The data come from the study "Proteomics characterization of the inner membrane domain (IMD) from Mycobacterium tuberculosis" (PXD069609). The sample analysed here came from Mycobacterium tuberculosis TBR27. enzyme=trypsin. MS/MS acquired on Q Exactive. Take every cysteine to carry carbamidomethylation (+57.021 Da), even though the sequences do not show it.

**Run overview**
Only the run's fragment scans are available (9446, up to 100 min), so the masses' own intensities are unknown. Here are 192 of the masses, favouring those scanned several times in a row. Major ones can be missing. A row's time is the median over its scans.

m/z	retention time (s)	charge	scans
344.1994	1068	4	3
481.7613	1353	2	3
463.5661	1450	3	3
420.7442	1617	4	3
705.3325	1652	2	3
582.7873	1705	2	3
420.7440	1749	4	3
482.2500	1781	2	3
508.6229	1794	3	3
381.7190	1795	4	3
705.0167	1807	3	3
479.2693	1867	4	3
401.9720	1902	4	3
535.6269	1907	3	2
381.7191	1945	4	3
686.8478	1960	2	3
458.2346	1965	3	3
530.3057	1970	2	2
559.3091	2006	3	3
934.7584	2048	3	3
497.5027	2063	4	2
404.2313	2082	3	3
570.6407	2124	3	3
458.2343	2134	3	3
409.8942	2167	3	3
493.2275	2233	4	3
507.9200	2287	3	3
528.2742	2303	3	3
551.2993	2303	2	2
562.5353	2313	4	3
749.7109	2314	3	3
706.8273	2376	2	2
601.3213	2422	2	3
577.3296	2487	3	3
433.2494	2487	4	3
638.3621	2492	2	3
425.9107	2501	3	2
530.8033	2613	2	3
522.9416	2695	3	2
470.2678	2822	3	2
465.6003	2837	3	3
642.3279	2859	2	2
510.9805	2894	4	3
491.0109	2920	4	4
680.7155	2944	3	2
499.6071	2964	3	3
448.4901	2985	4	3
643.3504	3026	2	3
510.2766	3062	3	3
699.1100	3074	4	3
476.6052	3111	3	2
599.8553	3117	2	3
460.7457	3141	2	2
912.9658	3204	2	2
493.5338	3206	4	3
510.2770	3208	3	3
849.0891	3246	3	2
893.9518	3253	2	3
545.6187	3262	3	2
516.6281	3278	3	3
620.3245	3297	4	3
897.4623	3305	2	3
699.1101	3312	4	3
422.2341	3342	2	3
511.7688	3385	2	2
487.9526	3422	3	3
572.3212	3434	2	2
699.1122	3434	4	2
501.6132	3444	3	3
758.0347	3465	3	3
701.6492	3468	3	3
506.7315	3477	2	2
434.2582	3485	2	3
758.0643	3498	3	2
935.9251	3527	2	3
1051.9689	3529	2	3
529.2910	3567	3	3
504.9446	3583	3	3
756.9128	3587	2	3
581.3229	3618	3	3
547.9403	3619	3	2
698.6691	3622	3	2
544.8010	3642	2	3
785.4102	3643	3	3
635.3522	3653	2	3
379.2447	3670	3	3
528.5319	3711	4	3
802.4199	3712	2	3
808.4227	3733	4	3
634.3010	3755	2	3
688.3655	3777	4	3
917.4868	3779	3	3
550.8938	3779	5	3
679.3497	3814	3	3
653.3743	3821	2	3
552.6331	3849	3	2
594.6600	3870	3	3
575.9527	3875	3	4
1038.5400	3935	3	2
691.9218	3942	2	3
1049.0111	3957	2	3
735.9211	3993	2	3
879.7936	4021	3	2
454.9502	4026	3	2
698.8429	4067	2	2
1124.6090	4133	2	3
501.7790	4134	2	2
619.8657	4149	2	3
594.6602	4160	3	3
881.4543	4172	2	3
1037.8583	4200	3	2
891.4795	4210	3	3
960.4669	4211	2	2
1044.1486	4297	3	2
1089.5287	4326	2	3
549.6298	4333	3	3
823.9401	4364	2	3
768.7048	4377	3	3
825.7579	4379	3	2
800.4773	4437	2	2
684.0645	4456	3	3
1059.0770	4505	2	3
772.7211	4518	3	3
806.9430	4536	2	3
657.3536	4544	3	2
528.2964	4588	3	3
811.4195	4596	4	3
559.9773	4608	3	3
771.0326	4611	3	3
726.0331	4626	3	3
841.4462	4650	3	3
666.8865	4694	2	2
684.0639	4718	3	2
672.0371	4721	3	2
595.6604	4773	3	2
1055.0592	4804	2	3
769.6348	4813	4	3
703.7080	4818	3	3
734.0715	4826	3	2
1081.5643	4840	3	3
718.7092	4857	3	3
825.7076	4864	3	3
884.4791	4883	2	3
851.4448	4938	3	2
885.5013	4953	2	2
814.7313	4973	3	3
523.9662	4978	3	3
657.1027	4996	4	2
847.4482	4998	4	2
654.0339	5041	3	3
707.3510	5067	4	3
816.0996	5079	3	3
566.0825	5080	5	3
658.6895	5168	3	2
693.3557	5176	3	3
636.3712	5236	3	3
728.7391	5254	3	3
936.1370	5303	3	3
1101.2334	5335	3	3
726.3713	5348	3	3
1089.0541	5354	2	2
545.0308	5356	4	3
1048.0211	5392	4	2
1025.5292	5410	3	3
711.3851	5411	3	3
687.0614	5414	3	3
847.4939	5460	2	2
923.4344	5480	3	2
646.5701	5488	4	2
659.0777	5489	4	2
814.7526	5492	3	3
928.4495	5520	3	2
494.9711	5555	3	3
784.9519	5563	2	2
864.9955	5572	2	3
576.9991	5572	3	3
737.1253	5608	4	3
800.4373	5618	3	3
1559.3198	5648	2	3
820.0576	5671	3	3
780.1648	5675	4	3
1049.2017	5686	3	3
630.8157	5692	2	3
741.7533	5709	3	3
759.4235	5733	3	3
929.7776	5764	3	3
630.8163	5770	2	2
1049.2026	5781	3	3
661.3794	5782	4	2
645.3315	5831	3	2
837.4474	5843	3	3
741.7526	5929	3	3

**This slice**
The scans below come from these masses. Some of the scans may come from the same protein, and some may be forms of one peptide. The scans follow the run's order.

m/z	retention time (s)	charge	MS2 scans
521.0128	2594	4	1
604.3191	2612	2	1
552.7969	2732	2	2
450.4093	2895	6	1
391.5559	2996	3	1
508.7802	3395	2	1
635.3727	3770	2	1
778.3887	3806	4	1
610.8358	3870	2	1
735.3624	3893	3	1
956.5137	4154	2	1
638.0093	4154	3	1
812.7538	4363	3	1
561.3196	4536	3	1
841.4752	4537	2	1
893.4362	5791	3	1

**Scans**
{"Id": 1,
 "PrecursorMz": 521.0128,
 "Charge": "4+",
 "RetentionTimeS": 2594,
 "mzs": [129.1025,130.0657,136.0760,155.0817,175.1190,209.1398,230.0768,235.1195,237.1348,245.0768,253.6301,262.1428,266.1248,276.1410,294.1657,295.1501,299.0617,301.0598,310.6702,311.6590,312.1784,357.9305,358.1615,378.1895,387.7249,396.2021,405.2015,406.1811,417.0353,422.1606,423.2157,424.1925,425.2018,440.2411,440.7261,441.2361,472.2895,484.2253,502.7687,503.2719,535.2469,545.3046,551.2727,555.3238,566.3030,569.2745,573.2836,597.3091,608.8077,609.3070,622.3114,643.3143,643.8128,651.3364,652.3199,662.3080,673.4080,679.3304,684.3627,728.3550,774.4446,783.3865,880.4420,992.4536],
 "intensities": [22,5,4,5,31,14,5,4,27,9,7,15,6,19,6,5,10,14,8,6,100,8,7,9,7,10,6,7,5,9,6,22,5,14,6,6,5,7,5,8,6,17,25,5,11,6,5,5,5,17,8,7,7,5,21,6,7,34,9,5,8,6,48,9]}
Fragment assignments: [(175.1190, "y1"), (209.1398, "a2"), (235.1195, "int HP"), (237.1348, "b2"), (266.1248, "int GAH"), (276.1410, "b4(2+)"), (294.1657, "y2-H2O"), (295.1501, "y2-NH3"), (311.6590, "b5(2+)"), (312.1784, "y2"), (405.2015, "b3-H2O"), (423.2157, "b3"), (440.7261, "y7(2+)"), (484.2253, "y4"), (551.2727, "b4"), (569.2745, "int PWLGD"), (573.2836, "y10(2+)"), (597.3091, "y5"), (622.3114, "b5"), (643.3143, "y12-H2O(2+)"), (643.8128, "y12-NH3(2+)"), (651.3364, "a6"), (652.3199, "y12(2+)"), (662.3080, "b6-NH3"), (679.3304, "b6"), (783.3865, "y6"), (880.4420, "y7")]
Interpretation: HVWQAGVGTGAHPWLGDHR
ID confidence: very high, 99%
Source protein: Mycolipanoate synthase (msl3, A0A089QRB9)

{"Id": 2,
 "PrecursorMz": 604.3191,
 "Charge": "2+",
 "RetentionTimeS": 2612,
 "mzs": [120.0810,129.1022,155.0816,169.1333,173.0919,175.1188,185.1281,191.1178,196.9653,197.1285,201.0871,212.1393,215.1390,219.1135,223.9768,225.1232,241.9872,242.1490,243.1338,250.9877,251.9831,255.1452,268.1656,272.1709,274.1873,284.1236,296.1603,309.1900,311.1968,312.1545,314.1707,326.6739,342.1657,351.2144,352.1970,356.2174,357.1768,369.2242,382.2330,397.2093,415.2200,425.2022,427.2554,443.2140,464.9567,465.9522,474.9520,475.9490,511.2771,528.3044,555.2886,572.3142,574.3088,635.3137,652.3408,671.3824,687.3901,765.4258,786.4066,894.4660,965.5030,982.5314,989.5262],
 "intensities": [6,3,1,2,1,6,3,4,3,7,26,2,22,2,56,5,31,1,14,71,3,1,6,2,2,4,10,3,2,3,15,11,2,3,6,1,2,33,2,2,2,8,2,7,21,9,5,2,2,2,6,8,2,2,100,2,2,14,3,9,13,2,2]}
Fragment assignments: [(155.0816, "int PG"), (173.0919, "int AE-CO"), (175.1188, "y1"), (185.1281, "int LA"), (201.0871, "int AE"), (215.1390, "a2"), (225.1232, "b2-H2O"), (243.1338, "b2"), (255.1452, "y2-NH3"), (268.1656, "int LPG"), (272.1709, "y2"), (284.1236, "int PGE"), (296.1603, "b3-H2O"), (314.1707, "b3"), (326.6739, "y6(2+)"), (351.2144, "y3-H2O"), (352.1970, "y3-NH3"), (369.2242, "y3"), (397.2093, "int ELPG"), (415.2200, "a4"), (425.2022, "b4-H2O"), (427.2554, "int LAEL"), (443.2140, "b4"), (555.2886, "y5"), (635.3137, "y6-NH3"), (652.3408, "y6"), (765.4258, "y7"), (894.4660, "y8"), (965.5030, "y9")]
Interpretation: ELAELPGEPPR
ID confidence: very high, 99%
Source protein: Mycolipanoate synthase (msl3, A0A089QRB9)

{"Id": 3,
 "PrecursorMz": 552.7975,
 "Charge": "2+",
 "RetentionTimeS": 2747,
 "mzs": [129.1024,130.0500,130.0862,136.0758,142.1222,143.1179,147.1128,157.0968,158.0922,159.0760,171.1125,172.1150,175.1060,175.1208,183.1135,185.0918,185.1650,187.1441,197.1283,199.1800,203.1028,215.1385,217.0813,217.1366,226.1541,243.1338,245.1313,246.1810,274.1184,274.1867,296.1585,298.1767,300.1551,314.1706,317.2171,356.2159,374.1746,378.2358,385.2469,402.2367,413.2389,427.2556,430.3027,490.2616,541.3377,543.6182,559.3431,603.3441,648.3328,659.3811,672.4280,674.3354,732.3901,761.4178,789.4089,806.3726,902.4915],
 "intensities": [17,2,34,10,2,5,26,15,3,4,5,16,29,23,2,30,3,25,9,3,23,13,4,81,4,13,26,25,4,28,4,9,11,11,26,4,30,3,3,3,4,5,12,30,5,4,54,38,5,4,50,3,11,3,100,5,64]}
Fragment assignments: [(158.0922, "y1-NH3"), (175.1060, "a2"), (175.1208, "y1"), (185.0918, "b2-H2O"), (203.1028, "b2"), (274.1867, "y2"), (298.1767, "b3-H2O"), (300.1551, "int LGE"), (413.2389, "int LGEL"), (490.2616, "y4"), (603.3441, "y5"), (732.3901, "y6"), (789.4089, "y7"), (902.4915, "y8")]
Interpretation: TTLGELSEVR
ID confidence: very high, 99%
Source protein: Mycolipanoate synthase (msl3, A0A089QRB9)

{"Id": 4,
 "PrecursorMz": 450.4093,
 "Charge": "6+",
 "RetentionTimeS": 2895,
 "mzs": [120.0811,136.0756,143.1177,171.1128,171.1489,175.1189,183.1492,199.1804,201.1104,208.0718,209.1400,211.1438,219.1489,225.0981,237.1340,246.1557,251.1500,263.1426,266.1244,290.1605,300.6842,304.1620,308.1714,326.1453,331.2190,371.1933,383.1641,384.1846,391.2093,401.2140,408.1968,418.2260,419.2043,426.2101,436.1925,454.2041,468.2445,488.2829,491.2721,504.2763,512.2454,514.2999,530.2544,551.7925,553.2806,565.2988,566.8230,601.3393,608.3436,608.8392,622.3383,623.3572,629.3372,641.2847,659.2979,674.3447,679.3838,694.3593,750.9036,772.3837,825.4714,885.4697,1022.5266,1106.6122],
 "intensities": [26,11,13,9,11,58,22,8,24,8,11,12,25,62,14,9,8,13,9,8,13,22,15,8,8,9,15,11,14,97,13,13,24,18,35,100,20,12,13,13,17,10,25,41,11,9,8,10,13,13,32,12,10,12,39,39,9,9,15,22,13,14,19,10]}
Fragment assignments: [(143.1177, "int AV-CO"), (171.1128, "int AV"), (175.1189, "y1"), (183.1492, "int PL-CO"), (201.1104, "y3(2+)"), (209.1400, "int VH-CO"), (211.1438, "int PL"), (225.0981, "b2"), (237.1340, "int VH"), (251.1500, "int HL"), (266.1244, "int GAH"), (304.1620, "y2"), (308.1714, "int AVH"), (326.1453, "b3"), (383.1641, "b4"), (384.1846, "y3-NH3"), (401.2140, "y3"), (426.2101, "a5"), (436.1925, "b5-H2O"), (454.2041, "b5"), (512.2454, "y4-H2O"), (530.2544, "y4"), (641.2847, "y5-H2O"), (659.2979, "y5"), (772.3837, "y6"), (885.4697, "y7"), (1022.5266, "y8")]
Interpretation: SHTGAVQAVHPLLGAHVHLLEEPER
ID confidence: very high, 99%
Source protein: Mycolipanoate synthase (msl3, A0A089QRB9)

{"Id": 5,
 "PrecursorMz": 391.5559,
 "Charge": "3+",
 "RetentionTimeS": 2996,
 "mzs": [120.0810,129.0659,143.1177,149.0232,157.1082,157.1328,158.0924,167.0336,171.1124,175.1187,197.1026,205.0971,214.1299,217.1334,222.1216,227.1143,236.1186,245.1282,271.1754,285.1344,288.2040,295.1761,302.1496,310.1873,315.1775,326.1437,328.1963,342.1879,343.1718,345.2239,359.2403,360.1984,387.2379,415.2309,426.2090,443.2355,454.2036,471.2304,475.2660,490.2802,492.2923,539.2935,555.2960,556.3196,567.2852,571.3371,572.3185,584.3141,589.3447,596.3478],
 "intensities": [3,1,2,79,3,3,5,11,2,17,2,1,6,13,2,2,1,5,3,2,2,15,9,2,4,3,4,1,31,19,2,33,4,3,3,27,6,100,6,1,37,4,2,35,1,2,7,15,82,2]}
Fragment assignments: [(120.0810, "F immonium"), (143.1177, "int GL-CO"), (157.1082, "y1-H2O"), (158.0924, "y1-NH3"), (171.1124, "int GL"), (175.1187, "y1"), (197.1026, "b2-NH3"), (205.0971, "int FG"), (214.1299, "b2"), (217.1334, "int PF-CO"), (227.1143, "b4-H2O(2+)"), (236.1186, "b4(2+)"), (245.1282, "int PF"), (271.1754, "y2-NH3"), (288.2040, "y2"), (295.1761, "y5(2+)"), (302.1496, "int PFG"), (315.1775, "a3"), (326.1437, "b3-NH3"), (328.1963, "y3-NH3"), (343.1718, "b3"), (345.2239, "y3"), (415.2309, "int LPFG"), (443.2355, "b8(2+)"), (454.2036, "b4-NH3"), (471.2304, "b4"), (475.2660, "y4-NH3"), (492.2923, "y4"), (556.3196, "a5"), (567.2852, "b5-NH3"), (572.3185, "y5-NH3"), (584.3141, "b5"), (589.3447, "y5")]
Interpretation: RGEQLPFGLR
ID confidence: very high, 99%
Source protein: Mycolipanoate synthase (msl3, A0A089QRB9)

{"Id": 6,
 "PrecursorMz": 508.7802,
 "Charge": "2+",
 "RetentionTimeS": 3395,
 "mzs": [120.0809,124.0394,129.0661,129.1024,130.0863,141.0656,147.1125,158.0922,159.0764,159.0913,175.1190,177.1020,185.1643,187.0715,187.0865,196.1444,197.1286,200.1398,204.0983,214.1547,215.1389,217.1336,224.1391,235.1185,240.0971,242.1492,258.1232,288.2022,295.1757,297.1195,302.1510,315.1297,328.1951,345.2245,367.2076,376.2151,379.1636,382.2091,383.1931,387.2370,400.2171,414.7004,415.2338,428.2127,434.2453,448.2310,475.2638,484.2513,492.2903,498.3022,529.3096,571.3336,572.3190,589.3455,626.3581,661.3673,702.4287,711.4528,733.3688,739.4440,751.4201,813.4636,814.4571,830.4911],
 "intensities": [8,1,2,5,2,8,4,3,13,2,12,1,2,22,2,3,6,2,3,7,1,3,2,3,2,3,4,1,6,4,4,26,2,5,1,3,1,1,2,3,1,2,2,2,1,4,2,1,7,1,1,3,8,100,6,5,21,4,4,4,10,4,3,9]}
Against scan 5, the neutral mass is about 156.10 Da lighter. Shared peaks include scan 5's y1, y2, y3, y4, y5 and y5(2+). Moved by the same mass: that scan's b3 to 187.0715 (b2 here), b4 to 315.1297 (b3 here), b5 to 428.2127 (b4 here).
Fragment assignments: [(120.0809, "F immonium"), (158.0922, "y1-NH3"), (159.0764, "a2"), (175.1190, "y1"), (187.0715, "b2"), (214.1547, "int QL-CO"), (242.1492, "int QL"), (288.2022, "y2"), (295.1757, "y5(2+)"), (297.1195, "b3-H2O"), (302.1510, "int PFG"), (315.1297, "b3"), (328.1951, "y3-NH3"), (345.2245, "y3"), (400.2171, "a4"), (415.2338, "int LPFG"), (428.2127, "b4"), (475.2638, "y4-NH3"), (492.2903, "y4"), (572.3190, "y5-NH3"), (589.3455, "y5"), (702.4287, "y6"), (813.4636, "y7-NH3"), (814.4571, "y7-NH3 13C"), (830.4911, "y7")]
Interpretation: GEQLPFGLR
ID confidence: very high, 99%
Source protein: Mycolipanoate synthase (msl3, A0A089QRB9)

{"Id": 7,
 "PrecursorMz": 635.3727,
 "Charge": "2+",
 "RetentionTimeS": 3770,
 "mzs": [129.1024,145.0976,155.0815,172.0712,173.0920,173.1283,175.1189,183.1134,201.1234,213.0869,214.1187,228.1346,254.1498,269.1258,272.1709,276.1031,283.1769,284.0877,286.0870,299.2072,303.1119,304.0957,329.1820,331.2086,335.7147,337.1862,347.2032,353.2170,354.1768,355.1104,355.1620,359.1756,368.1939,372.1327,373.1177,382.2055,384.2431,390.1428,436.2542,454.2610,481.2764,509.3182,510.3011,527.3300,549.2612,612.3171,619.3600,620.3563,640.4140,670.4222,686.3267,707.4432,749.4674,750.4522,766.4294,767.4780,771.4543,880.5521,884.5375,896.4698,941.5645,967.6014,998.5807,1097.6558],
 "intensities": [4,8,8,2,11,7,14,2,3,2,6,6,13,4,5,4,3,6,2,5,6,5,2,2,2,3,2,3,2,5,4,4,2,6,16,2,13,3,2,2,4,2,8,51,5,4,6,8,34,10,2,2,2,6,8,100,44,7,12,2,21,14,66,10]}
Fragment assignments: [(145.0976, "a2"), (155.0815, "b2-H2O"), (173.0920, "b2"), (173.1283, "int TV-CO"), (175.1189, "y1"), (183.1134, "int TV-H2O"), (201.1234, "int TV"), (214.1187, "int VGG"), (228.1346, "int GGL"), (254.1498, "b3-H2O"), (329.1820, "b4"), (331.2086, "y3"), (353.2170, "int PVGV"), (359.1756, "int GGLM"), (368.1939, "b5-H2O"), (481.2764, "b6-H2O"), (510.3011, "y5-NH3"), (527.3300, "y5"), (612.3171, "b7-H2O"), (640.4140, "y6"), (771.4543, "y7"), (884.5375, "y8"), (941.5645, "y9"), (998.5807, "y10"), (1097.6558, "y11")]
Interpretation: ATVGGLMLPVGVR
ID confidence: very high, 99%
Source protein: Mycolipanoate synthase (msl3, A0A089QRB9)

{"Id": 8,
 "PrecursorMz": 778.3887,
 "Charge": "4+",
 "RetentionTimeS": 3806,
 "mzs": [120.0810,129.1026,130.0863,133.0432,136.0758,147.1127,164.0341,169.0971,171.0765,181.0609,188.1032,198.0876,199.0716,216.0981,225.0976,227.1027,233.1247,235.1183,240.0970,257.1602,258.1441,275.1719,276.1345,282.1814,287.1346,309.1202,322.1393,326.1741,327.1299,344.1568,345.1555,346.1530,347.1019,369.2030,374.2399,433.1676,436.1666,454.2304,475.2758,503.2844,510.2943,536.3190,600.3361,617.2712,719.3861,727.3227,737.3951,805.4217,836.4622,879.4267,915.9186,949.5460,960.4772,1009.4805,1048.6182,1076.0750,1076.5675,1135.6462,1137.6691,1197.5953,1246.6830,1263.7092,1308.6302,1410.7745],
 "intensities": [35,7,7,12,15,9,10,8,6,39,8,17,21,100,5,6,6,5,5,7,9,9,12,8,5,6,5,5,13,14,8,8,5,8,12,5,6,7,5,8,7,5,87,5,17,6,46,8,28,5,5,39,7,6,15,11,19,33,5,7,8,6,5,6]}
Fragment assignments: [(120.0810, "F immonium"), (129.1026, "y1-H2O"), (130.0863, "y1-NH3"), (133.0432, "C(cam) immonium"), (136.0758, "Y immonium"), (147.1127, "y1"), (169.0971, "int PA"), (188.1032, "a2"), (198.0876, "b2-H2O"), (199.0716, "b2-NH3"), (216.0981, "b2"), (225.0976, "int SH"), (227.1027, "int PE"), (235.1183, "int HP"), (257.1602, "y2-H2O"), (258.1441, "y2-NH3"), (275.1719, "y2"), (276.1345, "int FQ"), (282.1814, "int PAL"), (287.1346, "int QSA"), (322.1393, "int SAY"), (326.1741, "int PEV"), (327.1299, "b3-NH3"), (344.1568, "b3"), (347.1019, "int DAC"), (369.2030, "y6(2+)"), (374.2399, "y3"), (436.1666, "int CFQ"), (454.2304, "int PEVQ"), (475.2758, "y8(2+)"), (503.2844, "y4"), (510.2943, "int PALLD"), (600.3361, "y5"), (719.3861, "y6-H2O"), (737.3951, "y6"), (836.4622, "y7"), (915.9186, "b17-NH3(2+)"), (949.5460, "y8"), (1048.6182, "y9"), (1076.0750, "y19(2+)"), (1076.5675, "y19(2+) 13C"), (1135.6462, "y10"), (1246.6830, "y11-NH3"), (1263.7092, "y11"), (1410.7745, "y12")]
Interpretation: SQQSAYASHPALLDACFQSVLVHPEVQK
ID confidence: very high, 99%
Source protein: Mycolipanoate synthase (msl3, A0A089QRB9)

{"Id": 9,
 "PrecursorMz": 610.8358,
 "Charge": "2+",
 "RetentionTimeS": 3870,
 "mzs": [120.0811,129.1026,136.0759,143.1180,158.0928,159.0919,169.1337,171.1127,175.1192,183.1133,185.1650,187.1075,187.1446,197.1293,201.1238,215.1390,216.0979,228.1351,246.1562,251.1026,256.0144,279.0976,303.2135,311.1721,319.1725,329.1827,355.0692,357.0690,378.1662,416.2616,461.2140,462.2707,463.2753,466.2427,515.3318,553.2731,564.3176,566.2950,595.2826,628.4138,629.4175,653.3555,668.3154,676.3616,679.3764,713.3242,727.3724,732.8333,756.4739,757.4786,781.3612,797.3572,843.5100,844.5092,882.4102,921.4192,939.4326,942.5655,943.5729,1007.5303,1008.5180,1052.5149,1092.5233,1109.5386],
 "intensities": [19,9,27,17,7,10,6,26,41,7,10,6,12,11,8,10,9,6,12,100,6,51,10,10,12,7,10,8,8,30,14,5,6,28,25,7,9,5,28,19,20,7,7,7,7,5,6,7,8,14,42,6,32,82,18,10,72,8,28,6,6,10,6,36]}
Fragment assignments: [(136.0759, "Y immonium"), (158.0928, "y1-NH3"), (175.1192, "y1"), (246.1562, "y2"), (251.1026, "a2"), (279.0976, "b2"), (311.1721, "int SQL-H2O"), (329.1827, "int SQL"), (378.1662, "b3"), (416.2616, "y4"), (463.2753, "y9-NH3(2+)"), (515.3318, "y5"), (628.4138, "y6"), (756.4739, "y7"), (843.5100, "y8"), (942.5655, "y9")]
Interpretation: DYVSQLVGIAR
ID confidence: very high, 99%
Source protein: Mycolipanoate synthase (msl3, A0A089QRB9)

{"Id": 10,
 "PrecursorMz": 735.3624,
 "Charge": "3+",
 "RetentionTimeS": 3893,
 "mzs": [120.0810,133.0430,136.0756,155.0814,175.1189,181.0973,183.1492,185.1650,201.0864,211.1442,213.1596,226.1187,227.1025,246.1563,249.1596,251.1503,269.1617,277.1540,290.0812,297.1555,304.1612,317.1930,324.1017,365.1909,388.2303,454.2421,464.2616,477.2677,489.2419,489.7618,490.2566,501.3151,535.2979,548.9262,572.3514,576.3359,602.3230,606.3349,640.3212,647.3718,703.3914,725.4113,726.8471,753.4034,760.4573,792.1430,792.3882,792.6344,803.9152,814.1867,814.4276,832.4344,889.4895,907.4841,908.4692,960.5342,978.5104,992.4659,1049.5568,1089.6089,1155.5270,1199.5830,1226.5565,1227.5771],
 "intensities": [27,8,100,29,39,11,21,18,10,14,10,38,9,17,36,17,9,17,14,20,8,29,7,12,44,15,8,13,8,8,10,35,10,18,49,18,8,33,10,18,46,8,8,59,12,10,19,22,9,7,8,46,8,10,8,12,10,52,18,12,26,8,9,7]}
Fragment assignments: [(120.0810, "F immonium"), (133.0430, "C(cam) immonium"), (136.0756, "Y immonium"), (155.0814, "int PG"), (175.1189, "y1"), (226.1187, "int PGA"), (246.1563, "y2"), (251.1503, "b2"), (290.0812, "int CE"), (297.1555, "int PGAA"), (317.1930, "y3"), (324.1017, "int YC"), (365.1909, "b3"), (388.2303, "y4"), (454.2421, "b9(2+)"), (464.2616, "b4"), (489.7618, "b10(2+)"), (490.2566, "b10(2+) 13C"), (501.3151, "y5"), (535.2979, "b5"), (572.3514, "y6"), (606.3349, "b6"), (703.3914, "y7"), (725.4113, "a7"), (753.4034, "b7"), (814.4276, "y8-H2O"), (832.4344, "y8"), (907.4841, "b9"), (978.5104, "b10"), (992.4659, "y9"), (1049.5568, "b11"), (1155.5270, "y10"), (1226.5565, "y11"), (1227.5771, "y11 13C")]
Interpretation: IHNVAAFPGAAYCEMALAAAR
ID confidence: very high, 99%
Source protein: Mycolipanoate synthase (msl3, A0A089QRB9)

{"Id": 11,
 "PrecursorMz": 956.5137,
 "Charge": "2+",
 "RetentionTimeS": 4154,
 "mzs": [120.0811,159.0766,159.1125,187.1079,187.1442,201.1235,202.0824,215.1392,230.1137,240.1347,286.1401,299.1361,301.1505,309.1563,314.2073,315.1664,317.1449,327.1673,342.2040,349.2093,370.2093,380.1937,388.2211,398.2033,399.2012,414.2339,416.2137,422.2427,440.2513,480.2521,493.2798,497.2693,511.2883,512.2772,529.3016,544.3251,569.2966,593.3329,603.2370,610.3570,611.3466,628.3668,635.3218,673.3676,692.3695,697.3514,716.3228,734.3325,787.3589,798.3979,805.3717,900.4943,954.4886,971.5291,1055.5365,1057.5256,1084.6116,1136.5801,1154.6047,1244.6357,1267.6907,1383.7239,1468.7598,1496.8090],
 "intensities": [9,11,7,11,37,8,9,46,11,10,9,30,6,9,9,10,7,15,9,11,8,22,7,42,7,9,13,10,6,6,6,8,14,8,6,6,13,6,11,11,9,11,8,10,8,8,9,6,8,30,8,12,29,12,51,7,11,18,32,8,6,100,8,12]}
Fragment assignments: [(159.0766, "b2"), (230.1137, "b3"), (299.1361, "b4-H2O"), (317.1449, "b4"), (370.2093, "int QAGL"), (388.2211, "a5"), (398.2033, "b5-H2O"), (399.2012, "b5-H2O 13C"), (416.2137, "b5"), (511.2883, "b6-H2O"), (529.3016, "b6"), (544.3251, "y5"), (635.3218, "y12-NH3(2+)"), (673.3676, "y6"), (692.3695, "y13(2+)"), (900.4943, "y8"), (954.4886, "y9-NH3"), (971.5291, "y9"), (1084.6116, "y10"), (1383.7239, "y13")]
Interpretation: SAASVLPSDLANLEQAGLR
ID confidence: very high, 99%
Source protein: Mycolipanoate synthase (msl3, A0A089QRB9)

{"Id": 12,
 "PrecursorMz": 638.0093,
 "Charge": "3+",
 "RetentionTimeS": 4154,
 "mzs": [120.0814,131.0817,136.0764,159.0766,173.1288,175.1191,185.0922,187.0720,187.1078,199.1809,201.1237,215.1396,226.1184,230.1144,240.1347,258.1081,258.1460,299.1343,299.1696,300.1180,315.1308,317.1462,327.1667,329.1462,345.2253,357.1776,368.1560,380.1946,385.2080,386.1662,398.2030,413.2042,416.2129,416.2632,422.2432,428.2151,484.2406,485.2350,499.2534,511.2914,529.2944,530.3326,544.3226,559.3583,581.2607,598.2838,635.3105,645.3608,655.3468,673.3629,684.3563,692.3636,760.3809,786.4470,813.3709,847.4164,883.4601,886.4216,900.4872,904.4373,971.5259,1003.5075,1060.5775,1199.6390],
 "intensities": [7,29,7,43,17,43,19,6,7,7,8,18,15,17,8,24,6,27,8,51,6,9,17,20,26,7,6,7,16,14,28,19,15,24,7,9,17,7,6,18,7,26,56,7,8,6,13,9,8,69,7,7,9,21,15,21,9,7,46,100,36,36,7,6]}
Same neutral mass as scan 11, at another charge and at about the same time. Shared peaks include scan 11's b4, b5, b6, y5, y6, y8, y9 and y13(2+).
Fragment assignments: [(131.0817, "a2"), (159.0766, "b2"), (175.1191, "y1"), (185.0922, "int PS"), (187.1078, "int SV"), (230.1144, "b3"), (240.1347, "int ASV-H2O"), (258.1460, "int ASV"), (299.1343, "b4-H2O"), (299.1696, "int LAN"), (300.1180, "int PSD"), (317.1462, "b4"), (345.2253, "y3"), (357.1776, "int NLE"), (386.1662, "int EQAG"), (398.2030, "b5-H2O"), (413.2042, "int LPSD"), (416.2129, "b5"), (416.2632, "y4"), (484.2406, "int PSDLA"), (485.2350, "int NLEQ"), (511.2914, "b6-H2O"), (529.2944, "b6"), (544.3226, "y5"), (598.2838, "int PSDLAN"), (655.3468, "y6-H2O"), (673.3629, "y6"), (692.3636, "y13(2+)"), (786.4470, "y7"), (883.4601, "y8-NH3"), (900.4872, "y8"), (971.5259, "y9"), (1199.6390, "y11")]
Interpretation: SAASVLPSDLANLEQAGLR
ID confidence: very high, 99%
Source protein: Mycolipanoate synthase (msl3, A0A089QRB9)
Apparently also in the isolation window: ADAAVAAGADVVGSDDLIER (3+, m/z 638.98): b2 187.0720, b3 258.1081, b4 329.1462, b5 428.2151, b6 499.2534, y4 530.3326, y5 645.3608, y6 760.3809, b10 813.3709, y7 847.4164, y8 904.4373, y9 1003.5075

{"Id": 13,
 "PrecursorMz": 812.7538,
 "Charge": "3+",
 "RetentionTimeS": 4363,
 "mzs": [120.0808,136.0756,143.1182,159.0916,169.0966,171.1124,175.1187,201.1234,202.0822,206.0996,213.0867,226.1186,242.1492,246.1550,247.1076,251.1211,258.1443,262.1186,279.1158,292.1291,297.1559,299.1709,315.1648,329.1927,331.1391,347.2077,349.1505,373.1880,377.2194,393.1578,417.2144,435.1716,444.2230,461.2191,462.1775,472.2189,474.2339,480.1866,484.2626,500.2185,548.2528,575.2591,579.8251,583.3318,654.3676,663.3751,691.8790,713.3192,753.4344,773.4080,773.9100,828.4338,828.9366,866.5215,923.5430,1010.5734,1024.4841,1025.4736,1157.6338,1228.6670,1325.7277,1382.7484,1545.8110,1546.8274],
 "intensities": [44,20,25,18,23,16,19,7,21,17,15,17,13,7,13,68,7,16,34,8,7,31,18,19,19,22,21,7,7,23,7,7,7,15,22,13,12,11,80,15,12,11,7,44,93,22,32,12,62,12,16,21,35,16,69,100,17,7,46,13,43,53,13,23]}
Fragment assignments: [(120.0808, "F immonium"), (136.0756, "Y immonium"), (143.1182, "int LG-CO"), (169.0966, "int PA"), (171.1124, "int LG"), (175.1187, "y1"), (201.1234, "int SL"), (202.0822, "int NS"), (226.1186, "int GPA"), (242.1492, "int IQ"), (246.1550, "y2"), (251.1211, "a2"), (258.1443, "int SLG"), (262.1186, "int FN"), (279.1158, "b2"), (292.1291, "int QY"), (297.1559, "int NSL-H2O"), (299.1709, "int GIQ"), (315.1648, "int NSL"), (329.1927, "y3-H2O"), (331.1391, "int FNS-H2O"), (347.2077, "y3"), (349.1505, "int FNS"), (373.1880, "int GPAF"), (377.2194, "y7(2+)"), (393.1578, "b3"), (462.1775, "b4-H2O"), (480.1866, "b4"), (484.2626, "y4"), (575.2591, "b5-H2O"), (583.3318, "y5"), (654.3676, "y6"), (663.3751, "y13(2+)"), (691.8790, "y14(2+)"), (753.4344, "y7"), (773.4080, "y15(2+)"), (773.9100, "y15(2+) 13C"), (828.4338, "y16-H2O(2+)"), (828.9366, "y16-NH3(2+)"), (866.5215, "y8"), (923.5430, "y9"), (1010.5734, "y10"), (1157.6338, "y11"), (1228.6670, "y12"), (1325.7277, "y13"), (1382.7484, "y14"), (1545.8110, "y15"), (1546.8274, "y15 13C")]
Interpretation: MFNSLGIQYGPAFSGLVAVHTAR
ID confidence: very high, 99%
Source protein: Mycolipanoate synthase (msl3, A0A089QRB9)

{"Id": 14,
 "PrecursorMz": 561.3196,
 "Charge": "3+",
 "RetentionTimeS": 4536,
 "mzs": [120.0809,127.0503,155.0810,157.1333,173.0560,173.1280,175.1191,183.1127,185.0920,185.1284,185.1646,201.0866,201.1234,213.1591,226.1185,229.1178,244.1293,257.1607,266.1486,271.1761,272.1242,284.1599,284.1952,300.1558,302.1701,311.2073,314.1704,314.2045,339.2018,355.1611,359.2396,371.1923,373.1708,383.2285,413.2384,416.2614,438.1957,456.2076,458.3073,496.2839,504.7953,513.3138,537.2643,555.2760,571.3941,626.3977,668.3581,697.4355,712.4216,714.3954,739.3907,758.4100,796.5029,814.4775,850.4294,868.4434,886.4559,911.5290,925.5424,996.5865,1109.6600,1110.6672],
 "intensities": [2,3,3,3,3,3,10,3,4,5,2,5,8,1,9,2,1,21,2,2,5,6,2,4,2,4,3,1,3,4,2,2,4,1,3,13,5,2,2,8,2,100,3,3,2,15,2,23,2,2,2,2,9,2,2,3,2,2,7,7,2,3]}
Fragment assignments: [(155.0810, "int PG"), (157.1333, "int LA-CO"), (173.0560, "b2"), (173.1280, "int VT-CO"), (175.1191, "y1"), (183.1127, "int VT-H2O"), (185.1284, "int LA"), (185.1646, "int VL-CO"), (201.0866, "int AE"), (201.1234, "int VT"), (213.1591, "int VL"), (226.1185, "int PGA"), (229.1178, "int EV"), (244.1293, "a3"), (257.1607, "y5(2+)"), (271.1761, "y2-NH3"), (272.1242, "b3"), (284.1599, "int VTT-H2O"), (284.1952, "int VLA"), (300.1558, "int AEV"), (302.1701, "int VTT"), (314.1704, "int LAE"), (314.2045, "int TVL"), (339.2018, "int ALPG"), (355.1611, "b4-H2O"), (359.2396, "y3"), (371.1923, "int AEVA"), (373.1708, "b4"), (413.2384, "int VLAE"), (416.2614, "y4"), (456.2076, "b5-H2O"), (496.2839, "y5-NH3"), (513.3138, "y5"), (555.2760, "b6-H2O"), (626.3977, "y6"), (668.3581, "b7-H2O"), (697.4355, "y7"), (739.3907, "b8-H2O"), (796.5029, "y8"), (868.4434, "b9-H2O"), (886.4559, "b9"), (925.5424, "y9"), (996.5865, "y10"), (1109.6600, "y11"), (1110.6672, "y11 13C")]
Interpretation: GDVTTVLAEVALPGAIR
ID confidence: very high, 99%
Source protein: Mycolipanoate synthase (msl3, A0A089QRB9)

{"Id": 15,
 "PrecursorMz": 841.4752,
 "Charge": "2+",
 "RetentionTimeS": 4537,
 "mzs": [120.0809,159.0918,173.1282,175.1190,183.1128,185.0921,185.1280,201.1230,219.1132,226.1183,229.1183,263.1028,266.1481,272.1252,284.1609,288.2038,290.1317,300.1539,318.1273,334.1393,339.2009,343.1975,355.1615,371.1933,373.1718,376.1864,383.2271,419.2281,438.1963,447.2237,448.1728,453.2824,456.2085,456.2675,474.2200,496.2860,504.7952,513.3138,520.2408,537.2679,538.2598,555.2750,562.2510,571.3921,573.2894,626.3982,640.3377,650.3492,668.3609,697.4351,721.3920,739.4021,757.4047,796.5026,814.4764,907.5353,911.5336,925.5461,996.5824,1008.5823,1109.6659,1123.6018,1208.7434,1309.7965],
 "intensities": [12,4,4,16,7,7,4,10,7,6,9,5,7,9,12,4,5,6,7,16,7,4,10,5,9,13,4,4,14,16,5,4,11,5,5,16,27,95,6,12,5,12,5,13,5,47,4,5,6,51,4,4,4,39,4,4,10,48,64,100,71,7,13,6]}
The same neutral mass as scan 14, in a different charge state and at about the same time. The peaks in common include that scan's y1, y5, y6, y7, y8, y9, y10 and y11.
Fragment assignments: [(173.1282, "int VT-CO"), (175.1190, "y1"), (183.1128, "int VT-H2O"), (185.1280, "int LA"), (201.1230, "int VT"), (226.1183, "int PGA"), (229.1183, "int EV"), (272.1252, "b3"), (288.2038, "y2"), (300.1539, "int AEV"), (339.2009, "int ALPG"), (355.1615, "b4-H2O"), (371.1933, "int AEVA"), (373.1718, "b4"), (456.2085, "b5-H2O"), (474.2200, "b5"), (496.2860, "y5-NH3"), (513.3138, "y5"), (555.2750, "b6-H2O"), (573.2894, "b6"), (626.3982, "y6"), (668.3609, "b7-H2O"), (697.4351, "y7"), (739.4021, "b8-H2O"), (757.4047, "b8"), (796.5026, "y8"), (907.5353, "y9-H2O"), (925.5461, "y9"), (996.5824, "y10"), (1109.6659, "y11"), (1208.7434, "y12")]
Interpretation: GDVTTVLAEVALPGAIR
ID confidence: very high, 99%
Source protein: Mycolipanoate synthase (msl3, A0A089QRB9)

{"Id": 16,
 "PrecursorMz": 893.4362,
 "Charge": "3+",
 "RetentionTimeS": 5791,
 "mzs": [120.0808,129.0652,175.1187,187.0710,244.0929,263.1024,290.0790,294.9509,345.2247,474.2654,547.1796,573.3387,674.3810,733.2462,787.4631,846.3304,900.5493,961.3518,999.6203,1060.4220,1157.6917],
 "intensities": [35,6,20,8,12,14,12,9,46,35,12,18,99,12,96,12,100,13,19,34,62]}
Fragment assignments: [(120.0808, "F immonium"), (129.0652, "b2"), (175.1187, "y1"), (187.0710, "int GE"), (244.0929, "int DQ"), (263.1024, "int FD"), (290.0790, "int EC"), (345.2247, "y3"), (474.2654, "y4"), (547.1796, "b5"), (573.3387, "y5"), (674.3810, "y6"), (733.2462, "b7"), (787.4631, "y7"), (846.3304, "b8"), (900.5493, "y8"), (961.3518, "b9"), (999.6203, "y9"), (1060.4220, "b10"), (1157.6917, "y11")]
Interpretation: AGECEADLDVFDQAGTVLLTVEGLR
ID confidence: very high, 99%
Source protein: Mycolipanoate synthase (msl3, A0A089QRB9)

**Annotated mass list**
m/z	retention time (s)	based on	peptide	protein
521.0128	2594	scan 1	HVWQAGVGTGAHPWLGDHR	msl3
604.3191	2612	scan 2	ELAELPGEPPR	msl3
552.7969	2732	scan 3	TTLGELSEVR	msl3
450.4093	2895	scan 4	SHTGAVQAVHPLLGAHVHLLEEPER	msl3
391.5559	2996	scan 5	RGEQLPFGLR	msl3
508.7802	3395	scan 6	GEQLPFGLR	msl3
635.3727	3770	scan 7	ATVGGLMLPVGVR	msl3
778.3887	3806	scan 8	SQQSAYASHPALLDACFQSVLVHPEVQK	msl3
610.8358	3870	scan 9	DYVSQLVGIAR	msl3
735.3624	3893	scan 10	IHNVAAFPGAAYCEMALAAAR	msl3
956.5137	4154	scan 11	SAASVLPSDLANLEQAGLR	msl3
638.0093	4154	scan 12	SAASVLPSDLANLEQAGLR	msl3
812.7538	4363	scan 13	MFNSLGIQYGPAFSGLVAVHTAR	msl3
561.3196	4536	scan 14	GDVTTVLAEVALPGAIR	msl3
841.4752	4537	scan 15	GDVTTVLAEVALPGAIR	msl3
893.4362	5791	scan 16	AGECEADLDVFDQAGTVLLTVEGLR	msl3

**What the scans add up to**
- Scans 1, 2, 3, 4, 5, 6, 7, 8, 9, 10, 11, 12, 13, 14, 15 and 16: 14 peptides of Mycolipanoate synthase (msl3, A0A089QRB9). These scans cover residues 833-842, 889-963, 1044-1124, 1148-1172, 1278-1299 and 1306-1324 of its 2085 residues.